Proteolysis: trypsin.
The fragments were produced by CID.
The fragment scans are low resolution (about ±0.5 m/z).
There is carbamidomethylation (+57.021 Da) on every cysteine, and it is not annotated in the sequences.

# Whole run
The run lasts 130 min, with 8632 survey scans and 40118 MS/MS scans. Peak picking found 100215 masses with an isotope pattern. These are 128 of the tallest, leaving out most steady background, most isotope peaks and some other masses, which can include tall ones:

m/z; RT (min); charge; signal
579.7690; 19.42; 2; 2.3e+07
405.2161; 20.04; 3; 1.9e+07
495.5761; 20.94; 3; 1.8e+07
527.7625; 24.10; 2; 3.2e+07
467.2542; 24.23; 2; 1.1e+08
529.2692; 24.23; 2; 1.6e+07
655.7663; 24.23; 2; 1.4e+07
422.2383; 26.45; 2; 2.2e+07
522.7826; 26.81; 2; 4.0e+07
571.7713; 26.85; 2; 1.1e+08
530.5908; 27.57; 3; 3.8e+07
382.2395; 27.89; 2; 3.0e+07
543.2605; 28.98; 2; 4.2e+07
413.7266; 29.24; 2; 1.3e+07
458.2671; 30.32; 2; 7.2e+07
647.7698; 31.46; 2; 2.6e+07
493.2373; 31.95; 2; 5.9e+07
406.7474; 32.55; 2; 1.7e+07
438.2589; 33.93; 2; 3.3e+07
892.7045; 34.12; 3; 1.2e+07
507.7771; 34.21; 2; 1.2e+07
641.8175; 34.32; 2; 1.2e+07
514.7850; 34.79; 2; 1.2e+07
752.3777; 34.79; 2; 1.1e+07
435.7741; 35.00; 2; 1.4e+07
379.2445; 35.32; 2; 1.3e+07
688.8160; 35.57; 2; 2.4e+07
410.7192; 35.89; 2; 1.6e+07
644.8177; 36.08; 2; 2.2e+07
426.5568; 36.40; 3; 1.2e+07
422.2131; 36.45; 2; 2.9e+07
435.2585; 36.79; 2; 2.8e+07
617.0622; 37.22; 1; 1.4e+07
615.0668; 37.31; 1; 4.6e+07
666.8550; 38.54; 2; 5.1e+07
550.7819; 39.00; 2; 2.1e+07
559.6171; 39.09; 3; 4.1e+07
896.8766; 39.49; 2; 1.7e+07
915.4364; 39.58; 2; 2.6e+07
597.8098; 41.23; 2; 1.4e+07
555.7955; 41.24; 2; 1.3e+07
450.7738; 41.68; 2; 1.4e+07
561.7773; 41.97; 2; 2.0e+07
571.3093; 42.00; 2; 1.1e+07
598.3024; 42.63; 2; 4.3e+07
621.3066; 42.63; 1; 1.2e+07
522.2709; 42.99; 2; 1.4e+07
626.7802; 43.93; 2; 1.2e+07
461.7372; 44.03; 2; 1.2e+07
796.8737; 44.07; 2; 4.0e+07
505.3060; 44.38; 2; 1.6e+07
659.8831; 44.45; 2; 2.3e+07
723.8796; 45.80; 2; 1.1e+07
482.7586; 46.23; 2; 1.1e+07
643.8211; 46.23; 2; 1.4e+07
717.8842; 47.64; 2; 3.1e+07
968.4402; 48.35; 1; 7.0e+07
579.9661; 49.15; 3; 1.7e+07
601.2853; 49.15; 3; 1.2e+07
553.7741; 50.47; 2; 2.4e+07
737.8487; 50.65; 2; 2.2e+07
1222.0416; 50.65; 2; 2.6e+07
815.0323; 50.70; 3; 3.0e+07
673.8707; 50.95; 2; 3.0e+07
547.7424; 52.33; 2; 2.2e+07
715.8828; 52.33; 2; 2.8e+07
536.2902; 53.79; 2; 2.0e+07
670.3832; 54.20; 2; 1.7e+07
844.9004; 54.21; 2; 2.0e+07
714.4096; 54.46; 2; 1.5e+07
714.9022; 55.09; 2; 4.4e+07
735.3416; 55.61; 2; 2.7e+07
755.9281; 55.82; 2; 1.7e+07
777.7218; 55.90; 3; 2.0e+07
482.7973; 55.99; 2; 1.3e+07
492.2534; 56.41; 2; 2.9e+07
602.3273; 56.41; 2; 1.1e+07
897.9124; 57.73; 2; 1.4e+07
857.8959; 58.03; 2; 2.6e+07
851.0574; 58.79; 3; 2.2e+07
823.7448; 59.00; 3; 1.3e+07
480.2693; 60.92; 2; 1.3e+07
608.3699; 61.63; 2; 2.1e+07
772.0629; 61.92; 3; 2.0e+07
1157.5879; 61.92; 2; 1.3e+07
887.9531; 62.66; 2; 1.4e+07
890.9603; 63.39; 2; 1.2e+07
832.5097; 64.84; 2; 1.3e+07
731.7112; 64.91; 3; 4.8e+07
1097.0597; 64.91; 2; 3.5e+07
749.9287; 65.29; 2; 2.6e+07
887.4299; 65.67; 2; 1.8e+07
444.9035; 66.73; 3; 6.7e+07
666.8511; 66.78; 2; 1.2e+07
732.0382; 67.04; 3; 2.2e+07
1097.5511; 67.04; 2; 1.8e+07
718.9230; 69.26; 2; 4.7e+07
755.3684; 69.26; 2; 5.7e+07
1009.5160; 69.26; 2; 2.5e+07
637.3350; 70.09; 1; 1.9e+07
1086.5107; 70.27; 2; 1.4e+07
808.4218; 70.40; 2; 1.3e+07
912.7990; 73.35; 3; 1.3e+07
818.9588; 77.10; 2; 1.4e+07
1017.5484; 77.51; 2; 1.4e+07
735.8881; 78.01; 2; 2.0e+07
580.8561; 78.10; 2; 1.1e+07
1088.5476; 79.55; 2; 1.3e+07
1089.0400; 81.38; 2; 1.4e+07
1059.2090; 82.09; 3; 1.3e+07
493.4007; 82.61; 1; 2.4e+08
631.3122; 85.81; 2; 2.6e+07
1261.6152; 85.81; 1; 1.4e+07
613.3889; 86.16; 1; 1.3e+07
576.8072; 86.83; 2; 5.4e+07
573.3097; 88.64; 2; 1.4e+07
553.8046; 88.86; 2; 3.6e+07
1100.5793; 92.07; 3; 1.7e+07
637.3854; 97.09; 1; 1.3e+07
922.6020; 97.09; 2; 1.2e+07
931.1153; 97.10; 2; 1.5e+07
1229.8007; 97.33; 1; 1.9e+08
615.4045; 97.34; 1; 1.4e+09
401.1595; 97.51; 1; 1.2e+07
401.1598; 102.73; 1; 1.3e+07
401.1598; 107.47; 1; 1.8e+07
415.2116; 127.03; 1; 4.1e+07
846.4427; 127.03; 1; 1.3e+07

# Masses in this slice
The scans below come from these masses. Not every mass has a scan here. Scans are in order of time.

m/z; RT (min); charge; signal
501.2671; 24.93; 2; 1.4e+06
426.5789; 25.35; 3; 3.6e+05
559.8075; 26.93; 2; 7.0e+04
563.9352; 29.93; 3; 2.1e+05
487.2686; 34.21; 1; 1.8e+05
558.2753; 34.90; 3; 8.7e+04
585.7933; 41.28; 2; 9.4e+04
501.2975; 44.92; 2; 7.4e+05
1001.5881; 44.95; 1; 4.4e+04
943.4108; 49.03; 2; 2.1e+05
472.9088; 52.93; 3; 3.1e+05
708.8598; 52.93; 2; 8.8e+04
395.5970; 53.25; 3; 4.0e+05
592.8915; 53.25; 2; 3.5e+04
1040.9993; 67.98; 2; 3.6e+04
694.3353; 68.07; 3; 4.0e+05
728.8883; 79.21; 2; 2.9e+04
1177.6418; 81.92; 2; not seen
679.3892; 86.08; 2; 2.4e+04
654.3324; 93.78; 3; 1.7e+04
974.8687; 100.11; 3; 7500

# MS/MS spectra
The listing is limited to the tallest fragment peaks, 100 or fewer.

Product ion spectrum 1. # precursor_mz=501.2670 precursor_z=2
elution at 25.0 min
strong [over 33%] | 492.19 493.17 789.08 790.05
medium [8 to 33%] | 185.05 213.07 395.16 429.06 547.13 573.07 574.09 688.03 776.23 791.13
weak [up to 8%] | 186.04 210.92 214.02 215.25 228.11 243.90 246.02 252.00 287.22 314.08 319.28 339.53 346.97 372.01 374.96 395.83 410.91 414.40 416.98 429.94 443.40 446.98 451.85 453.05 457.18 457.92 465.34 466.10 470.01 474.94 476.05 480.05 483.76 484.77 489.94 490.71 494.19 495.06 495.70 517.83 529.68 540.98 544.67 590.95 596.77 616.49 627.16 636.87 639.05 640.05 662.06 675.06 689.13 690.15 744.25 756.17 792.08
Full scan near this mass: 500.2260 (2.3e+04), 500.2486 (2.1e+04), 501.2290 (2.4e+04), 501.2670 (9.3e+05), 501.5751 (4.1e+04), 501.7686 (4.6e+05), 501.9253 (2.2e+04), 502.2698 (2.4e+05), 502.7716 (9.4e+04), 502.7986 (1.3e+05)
Interpretation: VITDPTEAR
Match probability: 99%
Explained peaks: 185.05: a(2); 213.07: b(2); 246.02: y(2); 314.08: b(3); 395.16: y(7)^2+; 429.06: b(4); 429.94: b(4) iso1; 492.19: p-18^2+; 573.07: y(5); 574.09: y(5) iso1; 688.03: y(6); 689.13: y(6) iso1; 756.17: b(7); 789.08: y(7); 790.05: y(7) iso1

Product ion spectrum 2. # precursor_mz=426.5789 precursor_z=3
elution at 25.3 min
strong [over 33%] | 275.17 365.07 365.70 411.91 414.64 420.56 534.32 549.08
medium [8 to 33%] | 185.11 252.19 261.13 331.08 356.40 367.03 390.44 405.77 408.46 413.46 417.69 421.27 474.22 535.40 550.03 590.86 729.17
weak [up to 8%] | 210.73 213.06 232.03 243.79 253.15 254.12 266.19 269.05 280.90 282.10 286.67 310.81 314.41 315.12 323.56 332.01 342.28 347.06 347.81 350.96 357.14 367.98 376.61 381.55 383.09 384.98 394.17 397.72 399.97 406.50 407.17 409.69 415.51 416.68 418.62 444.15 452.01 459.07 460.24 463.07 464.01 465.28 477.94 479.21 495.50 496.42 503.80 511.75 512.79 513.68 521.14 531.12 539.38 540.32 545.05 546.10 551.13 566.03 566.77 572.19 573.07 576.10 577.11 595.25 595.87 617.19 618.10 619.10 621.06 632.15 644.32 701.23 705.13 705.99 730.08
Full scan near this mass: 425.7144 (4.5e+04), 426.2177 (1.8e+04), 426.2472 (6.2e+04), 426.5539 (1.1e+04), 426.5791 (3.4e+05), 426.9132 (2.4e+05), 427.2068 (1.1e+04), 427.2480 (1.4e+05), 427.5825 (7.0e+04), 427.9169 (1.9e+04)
Interpretation: PRPPTPSTIPSK
Match probability: 99%
Explained peaks: 275.17: b(5)^2+; 331.08: y(3); 350.96: b(3); 365.07: y(7)^2+; 367.03: b(7)^2+; 408.46: b(8)-18^2+; 417.69: b(8)^2+; 420.56: p-18^3+; 444.15: y(4); 474.22: b(9)^2+; 549.08: b(5); 550.03: b(5) iso1; 590.86: y(11)^2+; 632.15: y(6); 729.17: y(7); 730.08: y(7) iso1

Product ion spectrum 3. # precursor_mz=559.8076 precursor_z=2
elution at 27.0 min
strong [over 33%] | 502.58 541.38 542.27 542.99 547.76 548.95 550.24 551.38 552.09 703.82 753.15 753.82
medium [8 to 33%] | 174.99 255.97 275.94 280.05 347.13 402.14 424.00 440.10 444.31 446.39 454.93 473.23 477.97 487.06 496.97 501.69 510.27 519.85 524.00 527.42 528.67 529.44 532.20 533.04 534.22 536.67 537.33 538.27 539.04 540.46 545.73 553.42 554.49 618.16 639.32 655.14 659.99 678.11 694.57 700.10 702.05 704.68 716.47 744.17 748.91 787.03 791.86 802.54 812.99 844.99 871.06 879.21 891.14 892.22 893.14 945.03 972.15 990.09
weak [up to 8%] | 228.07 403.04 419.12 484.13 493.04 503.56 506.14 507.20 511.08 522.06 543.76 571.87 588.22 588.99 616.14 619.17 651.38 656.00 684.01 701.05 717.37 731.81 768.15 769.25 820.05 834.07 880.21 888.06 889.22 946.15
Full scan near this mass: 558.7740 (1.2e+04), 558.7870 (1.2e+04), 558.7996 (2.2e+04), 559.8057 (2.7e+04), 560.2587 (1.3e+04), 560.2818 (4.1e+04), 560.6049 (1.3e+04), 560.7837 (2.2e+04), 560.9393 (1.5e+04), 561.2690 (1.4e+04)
Interpretation: not identified

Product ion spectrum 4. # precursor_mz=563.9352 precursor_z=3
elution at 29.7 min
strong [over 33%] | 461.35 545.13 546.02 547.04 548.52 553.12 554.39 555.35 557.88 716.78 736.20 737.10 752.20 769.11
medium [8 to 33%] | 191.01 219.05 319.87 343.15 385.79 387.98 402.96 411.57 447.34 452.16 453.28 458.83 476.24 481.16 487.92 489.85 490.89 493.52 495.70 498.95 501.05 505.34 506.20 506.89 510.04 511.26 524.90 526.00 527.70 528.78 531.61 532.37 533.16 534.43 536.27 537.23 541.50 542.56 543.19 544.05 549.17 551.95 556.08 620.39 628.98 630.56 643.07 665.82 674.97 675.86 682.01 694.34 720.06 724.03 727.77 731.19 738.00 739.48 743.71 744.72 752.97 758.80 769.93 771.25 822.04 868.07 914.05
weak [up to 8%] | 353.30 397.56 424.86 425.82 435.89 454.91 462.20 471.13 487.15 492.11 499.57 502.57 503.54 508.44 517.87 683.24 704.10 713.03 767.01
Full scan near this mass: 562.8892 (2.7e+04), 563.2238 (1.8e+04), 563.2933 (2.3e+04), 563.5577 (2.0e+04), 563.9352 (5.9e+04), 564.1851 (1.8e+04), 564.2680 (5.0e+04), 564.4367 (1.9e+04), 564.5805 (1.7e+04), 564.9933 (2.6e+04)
Interpretation: FAPHIQQVSM(ox)ESN(deam)GK
Match probability: 80%
Explained peaks: 219.05: b(2); 425.82: y(8)-18^2+; 461.35: b(8)^2+; 498.95: y(9)^2+; 557.88: p-18^3+; 643.07: b(11)^2+; 694.34: b(6); 736.20: y(13)^2+; 769.11: y(7); 769.93: y(7) iso1

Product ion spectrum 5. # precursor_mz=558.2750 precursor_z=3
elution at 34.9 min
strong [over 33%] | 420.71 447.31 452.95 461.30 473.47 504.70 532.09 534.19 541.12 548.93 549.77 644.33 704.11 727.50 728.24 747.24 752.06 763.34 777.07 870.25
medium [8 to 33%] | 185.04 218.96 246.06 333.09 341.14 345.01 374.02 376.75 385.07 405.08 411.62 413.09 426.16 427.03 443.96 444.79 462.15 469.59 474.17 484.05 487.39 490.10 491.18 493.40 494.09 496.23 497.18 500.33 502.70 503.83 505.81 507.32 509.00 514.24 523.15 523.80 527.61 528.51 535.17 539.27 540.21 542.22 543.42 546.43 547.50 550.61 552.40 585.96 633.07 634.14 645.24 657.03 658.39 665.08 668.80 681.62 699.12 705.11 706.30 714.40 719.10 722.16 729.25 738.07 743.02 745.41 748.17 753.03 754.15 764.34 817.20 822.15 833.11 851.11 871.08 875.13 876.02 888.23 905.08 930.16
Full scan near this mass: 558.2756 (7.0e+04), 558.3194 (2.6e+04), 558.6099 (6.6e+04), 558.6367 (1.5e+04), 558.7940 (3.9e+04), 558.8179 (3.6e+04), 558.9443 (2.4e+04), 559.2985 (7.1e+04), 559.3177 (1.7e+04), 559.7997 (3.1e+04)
Interpretation: FAPHIQQVSMESNGK
Match probability: 99%
Explained peaks: 218.96: b(2); 376.75: y(7)^2+; 405.08: y(4); 411.62: b(7)^2+; 426.16: y(8)^2+; 452.95: b(4); 461.30: b(8)^2+; 490.10: y(9)^2+; 504.70: b(9)^2+; 534.19: y(5); 535.17: y(5) iso1; 552.40: p-18^3+; 665.08: y(6); 728.24: y(13)^2+; 752.06: y(7); 753.03: y(7) iso1; 763.34: y(14)^2+; 822.15: b(7); 851.11: y(8)

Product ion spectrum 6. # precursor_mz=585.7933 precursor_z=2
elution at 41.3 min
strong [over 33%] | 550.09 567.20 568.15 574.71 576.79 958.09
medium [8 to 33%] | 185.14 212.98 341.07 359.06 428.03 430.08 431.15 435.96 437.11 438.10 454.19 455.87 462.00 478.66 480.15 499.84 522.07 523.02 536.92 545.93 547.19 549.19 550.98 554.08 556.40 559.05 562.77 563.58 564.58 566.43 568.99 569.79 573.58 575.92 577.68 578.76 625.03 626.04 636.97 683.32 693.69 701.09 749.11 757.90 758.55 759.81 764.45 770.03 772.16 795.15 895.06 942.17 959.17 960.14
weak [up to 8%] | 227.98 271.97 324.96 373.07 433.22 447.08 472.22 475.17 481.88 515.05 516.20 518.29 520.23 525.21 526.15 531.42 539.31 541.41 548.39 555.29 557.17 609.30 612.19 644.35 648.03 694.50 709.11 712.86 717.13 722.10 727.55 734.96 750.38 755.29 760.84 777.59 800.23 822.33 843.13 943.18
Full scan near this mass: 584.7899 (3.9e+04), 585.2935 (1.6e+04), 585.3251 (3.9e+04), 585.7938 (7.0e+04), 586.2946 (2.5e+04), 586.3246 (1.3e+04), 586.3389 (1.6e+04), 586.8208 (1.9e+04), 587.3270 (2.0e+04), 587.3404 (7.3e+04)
Interpretation: LVDAFYGTER
Match probability: 40%
Explained peaks: 212.98: b(2); 462.00: y(4); 545.93: b(5); 576.79: p-18^2+; 625.03: y(5); 709.11: b(6); 772.16: y(6); 843.13: y(7); 958.09: y(8); 959.17: y(8) iso1

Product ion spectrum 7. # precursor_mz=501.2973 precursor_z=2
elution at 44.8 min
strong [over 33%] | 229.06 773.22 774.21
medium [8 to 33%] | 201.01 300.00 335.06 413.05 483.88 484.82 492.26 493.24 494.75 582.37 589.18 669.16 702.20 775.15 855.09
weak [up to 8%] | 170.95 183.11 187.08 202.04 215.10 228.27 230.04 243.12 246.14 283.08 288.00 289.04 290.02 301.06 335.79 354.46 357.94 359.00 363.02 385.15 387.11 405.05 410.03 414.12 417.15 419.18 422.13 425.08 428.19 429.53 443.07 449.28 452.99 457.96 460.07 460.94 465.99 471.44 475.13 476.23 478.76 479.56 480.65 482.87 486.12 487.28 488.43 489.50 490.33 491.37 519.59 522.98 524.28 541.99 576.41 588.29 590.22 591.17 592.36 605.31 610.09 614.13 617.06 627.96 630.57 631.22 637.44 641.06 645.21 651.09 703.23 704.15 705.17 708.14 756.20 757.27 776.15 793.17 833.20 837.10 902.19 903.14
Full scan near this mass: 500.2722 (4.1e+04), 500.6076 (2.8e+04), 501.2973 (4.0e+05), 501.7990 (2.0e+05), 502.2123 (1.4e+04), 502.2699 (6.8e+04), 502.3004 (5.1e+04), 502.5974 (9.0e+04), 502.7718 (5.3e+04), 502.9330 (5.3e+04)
Interpretation: VEALETLVK
Match probability: 99%
Explained peaks: 201.01: a(2); 229.06: b(2); 300.00: b(3); 413.05: b(4); 414.12: b(4) iso1; 460.07: y(4); 460.94: y(4) iso1; 492.26: p-18^2+; 541.99: b(5); 589.18: y(5); 590.22: y(5) iso1; 702.20: y(6); 703.23: y(6) iso1; 773.22: y(7); 774.21: y(7) iso1; 855.09: b(8)

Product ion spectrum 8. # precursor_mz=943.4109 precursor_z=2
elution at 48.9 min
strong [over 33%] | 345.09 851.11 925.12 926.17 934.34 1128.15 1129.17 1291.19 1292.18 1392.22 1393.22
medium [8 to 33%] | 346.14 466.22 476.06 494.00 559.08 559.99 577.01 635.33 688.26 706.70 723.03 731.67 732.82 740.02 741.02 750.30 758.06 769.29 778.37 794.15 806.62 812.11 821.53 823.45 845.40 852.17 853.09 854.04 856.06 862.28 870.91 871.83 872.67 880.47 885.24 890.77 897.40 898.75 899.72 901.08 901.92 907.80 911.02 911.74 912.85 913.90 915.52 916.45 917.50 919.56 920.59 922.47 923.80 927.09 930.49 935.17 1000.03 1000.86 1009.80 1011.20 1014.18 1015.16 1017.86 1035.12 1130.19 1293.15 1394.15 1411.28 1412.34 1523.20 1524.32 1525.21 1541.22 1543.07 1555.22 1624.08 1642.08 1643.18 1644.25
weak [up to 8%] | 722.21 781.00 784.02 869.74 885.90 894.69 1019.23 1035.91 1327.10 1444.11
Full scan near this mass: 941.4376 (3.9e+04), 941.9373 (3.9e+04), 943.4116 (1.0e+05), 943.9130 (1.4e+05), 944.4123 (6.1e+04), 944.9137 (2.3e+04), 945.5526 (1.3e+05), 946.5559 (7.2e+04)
Interpretation: GSEGYTYNYYEDVTPK
Match probability: 99%
Explained peaks: 345.09: y(3); 494.00: b(5); 559.08: y(5); 559.99: y(5) iso1; 577.01: b(6)-18; 688.26: y(6); 740.02: b(7)-18; 758.06: b(7); 778.37: y(12)^2+; 806.62: y(13)^2+; 851.11: y(7); 852.17: y(7) iso1; 854.04: b(8)-18; 934.34: p-18^2+; 1014.18: y(8); 1035.12: b(9); 1128.15: y(9); 1291.19: y(10); 1327.10: b(11); 1392.22: y(11); 1524.32: b(13)-17; 1525.21: b(13)-17 iso1; 1541.22: b(13)

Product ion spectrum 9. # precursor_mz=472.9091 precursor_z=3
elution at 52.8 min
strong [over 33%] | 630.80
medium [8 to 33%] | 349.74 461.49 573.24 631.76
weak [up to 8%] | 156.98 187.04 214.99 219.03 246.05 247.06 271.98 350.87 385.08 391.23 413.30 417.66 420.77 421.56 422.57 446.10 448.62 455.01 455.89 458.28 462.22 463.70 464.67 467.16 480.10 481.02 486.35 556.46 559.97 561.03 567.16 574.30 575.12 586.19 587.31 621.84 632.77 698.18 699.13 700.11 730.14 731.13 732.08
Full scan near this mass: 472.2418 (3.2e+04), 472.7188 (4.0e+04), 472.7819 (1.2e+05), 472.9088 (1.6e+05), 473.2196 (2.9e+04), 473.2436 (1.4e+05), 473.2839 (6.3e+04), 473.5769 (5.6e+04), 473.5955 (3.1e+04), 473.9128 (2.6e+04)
Interpretation: GVDWDRLEAEVK
Match probability: 85%
Explained peaks: 156.98: b(2); 573.24: b(5); 574.30: b(5) iso1; 586.19: b(10)^2+; 630.80: y(10)^2+

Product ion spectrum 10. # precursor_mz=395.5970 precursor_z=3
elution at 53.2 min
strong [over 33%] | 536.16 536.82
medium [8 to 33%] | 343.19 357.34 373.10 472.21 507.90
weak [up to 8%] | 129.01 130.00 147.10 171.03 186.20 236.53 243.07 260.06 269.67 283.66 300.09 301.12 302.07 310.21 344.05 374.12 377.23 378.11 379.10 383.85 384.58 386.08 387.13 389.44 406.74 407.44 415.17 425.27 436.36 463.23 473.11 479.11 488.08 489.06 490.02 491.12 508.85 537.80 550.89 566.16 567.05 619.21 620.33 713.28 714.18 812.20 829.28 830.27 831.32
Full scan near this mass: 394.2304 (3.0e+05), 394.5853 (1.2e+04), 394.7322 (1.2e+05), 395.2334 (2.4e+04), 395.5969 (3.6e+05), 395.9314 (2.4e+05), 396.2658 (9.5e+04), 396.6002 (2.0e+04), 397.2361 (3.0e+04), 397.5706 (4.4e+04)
Interpretation: LGGKPLFVLIK
Match probability: 99%
Explained peaks: 129.01: y(1)-18; 171.03: b(2); 236.53: y(4)^2+; 243.07: y(2)-17; 260.06: y(2); 283.66: b(6)^2+; 310.21: y(5)^2+; 357.34: b(7)^2+; 373.10: y(3); 374.12: y(3) iso1; 463.23: b(9)^2+; 472.21: y(4); 473.11: y(4) iso1; 507.90: y(9)^2+; 536.82: y(10)^2+; 566.16: b(6); 567.05: b(6) iso1; 619.21: y(5); 620.33: y(5) iso1; 713.28: b(7); 714.18: b(7) iso1

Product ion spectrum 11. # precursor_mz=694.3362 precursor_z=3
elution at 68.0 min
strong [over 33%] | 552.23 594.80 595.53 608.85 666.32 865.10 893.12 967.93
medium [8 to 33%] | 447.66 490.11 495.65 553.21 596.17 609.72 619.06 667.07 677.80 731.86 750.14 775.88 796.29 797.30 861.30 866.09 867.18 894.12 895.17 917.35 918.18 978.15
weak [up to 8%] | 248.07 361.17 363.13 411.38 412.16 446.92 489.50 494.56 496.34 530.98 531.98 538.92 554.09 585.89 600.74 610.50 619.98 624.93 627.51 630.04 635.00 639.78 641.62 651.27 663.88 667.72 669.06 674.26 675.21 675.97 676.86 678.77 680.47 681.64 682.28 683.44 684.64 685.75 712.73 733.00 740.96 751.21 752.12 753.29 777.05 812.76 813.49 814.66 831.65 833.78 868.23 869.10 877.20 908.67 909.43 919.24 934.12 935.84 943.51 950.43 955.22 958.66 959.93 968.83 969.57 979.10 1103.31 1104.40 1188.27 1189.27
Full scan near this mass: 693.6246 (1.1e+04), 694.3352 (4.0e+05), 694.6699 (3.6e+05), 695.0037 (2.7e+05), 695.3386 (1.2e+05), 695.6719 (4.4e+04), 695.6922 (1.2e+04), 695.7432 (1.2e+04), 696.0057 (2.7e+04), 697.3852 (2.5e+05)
Interpretation: DYHDPPPAPLIDMEELTK
Match probability: 99%
Explained peaks: 490.11: y(4); 495.65: b(9)^2+; 530.98: b(4); 552.23: b(10)^2+; 594.80: y(10)^2+; 608.85: b(11)^2+; 619.06: y(5); 619.98: y(5) iso1; 666.32: b(12)^2+; 731.86: b(13)^2+; 750.14: y(6); 751.21: y(6) iso1; 775.88: y(14)^2+; 796.29: b(14)^2+; 861.30: b(15)^2+; 865.10: y(7); 866.09: y(7) iso1; 893.12: b(8); 917.35: b(16)^2+; 967.93: b(17)^2+; 978.15: y(8); 979.10: y(8) iso1; 1103.31: b(10); 1104.40: b(10) iso1

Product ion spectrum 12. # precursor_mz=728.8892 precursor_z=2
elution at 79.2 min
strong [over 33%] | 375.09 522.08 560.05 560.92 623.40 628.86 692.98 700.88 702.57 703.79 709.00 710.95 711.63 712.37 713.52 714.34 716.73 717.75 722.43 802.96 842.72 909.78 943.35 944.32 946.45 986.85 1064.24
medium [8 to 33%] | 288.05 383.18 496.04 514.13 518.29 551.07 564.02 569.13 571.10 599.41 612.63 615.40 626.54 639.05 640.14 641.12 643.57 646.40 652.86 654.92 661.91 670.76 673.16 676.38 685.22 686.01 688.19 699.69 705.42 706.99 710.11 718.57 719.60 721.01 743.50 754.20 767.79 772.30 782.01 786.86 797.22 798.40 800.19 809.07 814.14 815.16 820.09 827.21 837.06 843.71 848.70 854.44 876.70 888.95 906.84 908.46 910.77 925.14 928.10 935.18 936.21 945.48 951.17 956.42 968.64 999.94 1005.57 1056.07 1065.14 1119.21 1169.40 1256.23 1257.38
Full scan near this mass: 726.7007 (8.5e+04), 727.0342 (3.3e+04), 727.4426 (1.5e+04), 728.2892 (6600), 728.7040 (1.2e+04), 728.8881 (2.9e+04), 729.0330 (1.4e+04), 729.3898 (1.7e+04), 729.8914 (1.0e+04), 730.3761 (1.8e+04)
Interpretation: TVSLLEEYFSIR
Match probability: 99%
Explained peaks: 288.05: b(3) or y(2); 375.09: y(3); 383.18: b(4)-18; 514.13: b(5); 522.08: y(4); 628.86: y(10)^2+; 685.22: y(5); 754.20: b(7)-18; 772.30: b(7); 814.14: y(6); 815.16: y(6) iso1; 935.18: b(8); 943.35: y(7); 944.32: y(7) iso1; 1169.40: b(10) or y(9)

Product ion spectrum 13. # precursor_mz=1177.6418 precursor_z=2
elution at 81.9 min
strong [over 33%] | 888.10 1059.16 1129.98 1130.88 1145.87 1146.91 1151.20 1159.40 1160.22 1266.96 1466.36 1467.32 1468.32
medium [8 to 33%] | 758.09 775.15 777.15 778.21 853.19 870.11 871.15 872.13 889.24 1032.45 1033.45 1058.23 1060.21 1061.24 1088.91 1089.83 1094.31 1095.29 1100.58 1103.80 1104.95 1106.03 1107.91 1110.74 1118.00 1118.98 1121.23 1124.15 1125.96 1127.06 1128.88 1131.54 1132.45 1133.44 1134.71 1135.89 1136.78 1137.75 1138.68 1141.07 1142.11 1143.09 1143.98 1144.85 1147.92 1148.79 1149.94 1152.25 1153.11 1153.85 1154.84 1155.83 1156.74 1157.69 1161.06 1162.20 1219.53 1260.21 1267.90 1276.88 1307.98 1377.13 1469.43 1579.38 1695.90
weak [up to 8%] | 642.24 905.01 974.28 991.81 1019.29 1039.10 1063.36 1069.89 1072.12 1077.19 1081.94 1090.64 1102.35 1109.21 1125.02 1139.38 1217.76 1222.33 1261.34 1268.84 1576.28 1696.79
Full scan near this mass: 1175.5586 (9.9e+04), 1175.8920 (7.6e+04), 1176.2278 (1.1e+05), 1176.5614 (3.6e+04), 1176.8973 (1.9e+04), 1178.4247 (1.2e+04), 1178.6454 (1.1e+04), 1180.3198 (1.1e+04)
Interpretation: FLDTNLAIPFAGPPLNTPSLQK
Match probability: 90%
Explained peaks: 758.09: b(7)-17; 775.15: b(7); 870.11: b(8)-18; 871.15: b(8)-17; 872.13: b(8)-17 iso1; 888.10: b(8); 889.24: b(8) iso1; 1077.19: y(10)-17; 1094.31: y(10); 1095.29: y(10) iso1; 1103.80: y(21)^2+; 1151.20: y(11); 1152.25: y(11) iso1; 1222.33: y(12); 1260.21: b(12); 1261.34: b(12) iso1; 1466.36: y(14); 1467.32: y(14) iso1

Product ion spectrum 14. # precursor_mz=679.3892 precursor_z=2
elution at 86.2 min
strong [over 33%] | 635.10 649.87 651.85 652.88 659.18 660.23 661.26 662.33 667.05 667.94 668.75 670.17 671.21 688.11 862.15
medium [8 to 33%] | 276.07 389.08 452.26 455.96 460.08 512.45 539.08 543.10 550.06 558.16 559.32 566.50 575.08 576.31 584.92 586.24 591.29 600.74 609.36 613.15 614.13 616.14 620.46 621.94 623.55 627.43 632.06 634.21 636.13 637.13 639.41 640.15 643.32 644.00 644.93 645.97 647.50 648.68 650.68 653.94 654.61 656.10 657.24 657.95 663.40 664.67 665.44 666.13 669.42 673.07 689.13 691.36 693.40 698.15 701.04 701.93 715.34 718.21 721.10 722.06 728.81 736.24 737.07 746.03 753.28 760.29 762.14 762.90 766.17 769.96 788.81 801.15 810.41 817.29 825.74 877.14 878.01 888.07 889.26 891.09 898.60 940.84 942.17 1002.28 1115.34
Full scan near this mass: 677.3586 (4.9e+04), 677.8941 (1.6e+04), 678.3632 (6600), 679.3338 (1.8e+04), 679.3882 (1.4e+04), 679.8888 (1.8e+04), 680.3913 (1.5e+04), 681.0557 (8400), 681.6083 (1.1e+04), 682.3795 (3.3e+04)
Interpretation: ELLNSILDAITR
Match probability: 90%
Explained peaks: 276.07: y(2); 389.08: y(3); 460.08: y(4); 539.08: b(5)-18; 558.16: y(10)^2+ or y(5)-17; 575.08: y(5); 688.11: y(6); 689.13: y(6) iso1; 801.15: y(7); 888.07: y(8); 1002.28: y(9); 1115.34: y(10)

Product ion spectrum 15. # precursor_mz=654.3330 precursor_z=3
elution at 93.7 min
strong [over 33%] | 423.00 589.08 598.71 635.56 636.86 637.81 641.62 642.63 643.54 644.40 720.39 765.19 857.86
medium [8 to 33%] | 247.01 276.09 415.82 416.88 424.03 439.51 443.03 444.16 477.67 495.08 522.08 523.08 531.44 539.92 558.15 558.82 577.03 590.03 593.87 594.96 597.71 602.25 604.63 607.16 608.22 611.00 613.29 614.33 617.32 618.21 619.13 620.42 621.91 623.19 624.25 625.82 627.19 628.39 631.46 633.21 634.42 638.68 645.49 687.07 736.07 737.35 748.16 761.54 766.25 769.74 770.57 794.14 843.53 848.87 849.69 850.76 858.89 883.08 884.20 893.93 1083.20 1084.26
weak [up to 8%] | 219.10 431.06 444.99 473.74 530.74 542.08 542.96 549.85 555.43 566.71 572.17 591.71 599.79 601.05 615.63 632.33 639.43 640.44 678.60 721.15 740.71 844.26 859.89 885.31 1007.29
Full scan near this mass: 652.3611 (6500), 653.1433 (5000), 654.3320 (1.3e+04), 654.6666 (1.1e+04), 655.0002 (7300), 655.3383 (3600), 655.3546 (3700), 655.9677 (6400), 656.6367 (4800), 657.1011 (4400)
Interpretation: FVADGVFFAELNEVFTR
Match probability: 99%
Explained peaks: 219.10: a(2); 247.01: b(2); 276.09: y(2); 423.00: y(3); 424.03: y(3) iso1; 477.67: b(9)^2+; 522.08: y(4); 523.08: y(4) iso1; 530.74: y(9)-18^2+; 539.92: y(9)^2+; 542.08: b(10)^2+; 589.08: b(6); 590.03: b(6) iso1; 598.71: b(11)^2+; 613.29: y(10)^2+; 687.07: y(11)^2+; 720.39: b(13)^2+; 736.07: b(7) or y(12)^2+; 748.16: y(6)-17; 765.19: y(6); 766.25: y(6) iso1; 769.74: b(14)^2+; 843.53: b(15)^2+; 857.86: y(15)^2+; 893.93: b(16)^2+; 1007.29: y(8); 1083.20: b(10); 1084.26: b(10) iso1

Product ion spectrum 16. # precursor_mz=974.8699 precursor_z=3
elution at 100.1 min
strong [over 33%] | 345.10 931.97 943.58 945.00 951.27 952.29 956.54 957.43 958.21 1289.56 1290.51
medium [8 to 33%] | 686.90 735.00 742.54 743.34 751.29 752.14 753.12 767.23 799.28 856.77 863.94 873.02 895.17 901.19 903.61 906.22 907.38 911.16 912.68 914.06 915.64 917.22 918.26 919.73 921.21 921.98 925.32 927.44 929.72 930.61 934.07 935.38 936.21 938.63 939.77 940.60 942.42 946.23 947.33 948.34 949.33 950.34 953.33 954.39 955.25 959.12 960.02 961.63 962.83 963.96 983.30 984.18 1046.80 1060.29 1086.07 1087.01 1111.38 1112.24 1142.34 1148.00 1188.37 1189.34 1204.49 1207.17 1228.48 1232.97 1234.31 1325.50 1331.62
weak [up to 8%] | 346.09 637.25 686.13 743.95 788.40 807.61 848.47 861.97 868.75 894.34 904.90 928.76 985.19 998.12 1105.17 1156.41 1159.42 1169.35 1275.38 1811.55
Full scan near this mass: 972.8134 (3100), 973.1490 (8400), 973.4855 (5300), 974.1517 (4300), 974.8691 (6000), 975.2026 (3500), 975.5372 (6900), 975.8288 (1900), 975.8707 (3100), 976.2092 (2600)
Interpretation: LFNDYVPNPVLVIIDVQPEELGIPTK
Match probability: 90%
Explained peaks: 345.10: y(3); 743.34: b(13)^2+; 931.97: y(17)^2+; 961.63: b(17)-18^2+; 983.30: y(9); 984.18: y(9) iso1; 1086.07: y(20)^2+; 1111.38: y(10); 1112.24: y(10) iso1; 1148.00: b(20)^2+; 1159.42: b(10); 1289.56: b(23)^2+; 1325.50: y(12); 1331.62: y(24)^2+

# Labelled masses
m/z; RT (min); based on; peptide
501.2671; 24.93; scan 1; VITDPTEAR
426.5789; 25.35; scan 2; PRPPTPSTIPSK
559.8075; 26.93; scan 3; unassigned
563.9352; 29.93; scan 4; FAPHIQQVSM(ox)ESN(deam)GK (uncertain)
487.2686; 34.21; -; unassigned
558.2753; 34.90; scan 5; FAPHIQQVSMESNGK
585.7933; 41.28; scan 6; LVDAFYGTER (only a guess)
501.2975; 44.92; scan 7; VEALETLVK
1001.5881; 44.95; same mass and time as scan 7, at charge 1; VEALETLVK
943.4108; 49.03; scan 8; GSEGYTYNYYEDVTPK
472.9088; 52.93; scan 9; GVDWDRLEAEVK
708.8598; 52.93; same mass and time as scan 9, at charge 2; GVDWDRLEAEVK
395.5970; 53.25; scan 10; LGGKPLFVLIK
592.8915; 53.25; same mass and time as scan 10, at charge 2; LGGKPLFVLIK
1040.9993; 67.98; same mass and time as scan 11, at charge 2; DYHDPPPAPLIDMEELTK
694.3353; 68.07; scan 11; DYHDPPPAPLIDMEELTK
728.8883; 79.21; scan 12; TVSLLEEYFSIR
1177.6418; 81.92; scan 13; FLDTNLAIPFAGPPLNTPSLQK
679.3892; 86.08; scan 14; ELLNSILDAITR
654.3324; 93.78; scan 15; FVADGVFFAELNEVFTR
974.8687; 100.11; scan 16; LFNDYVPNPVLVIIDVQPEELGIPTK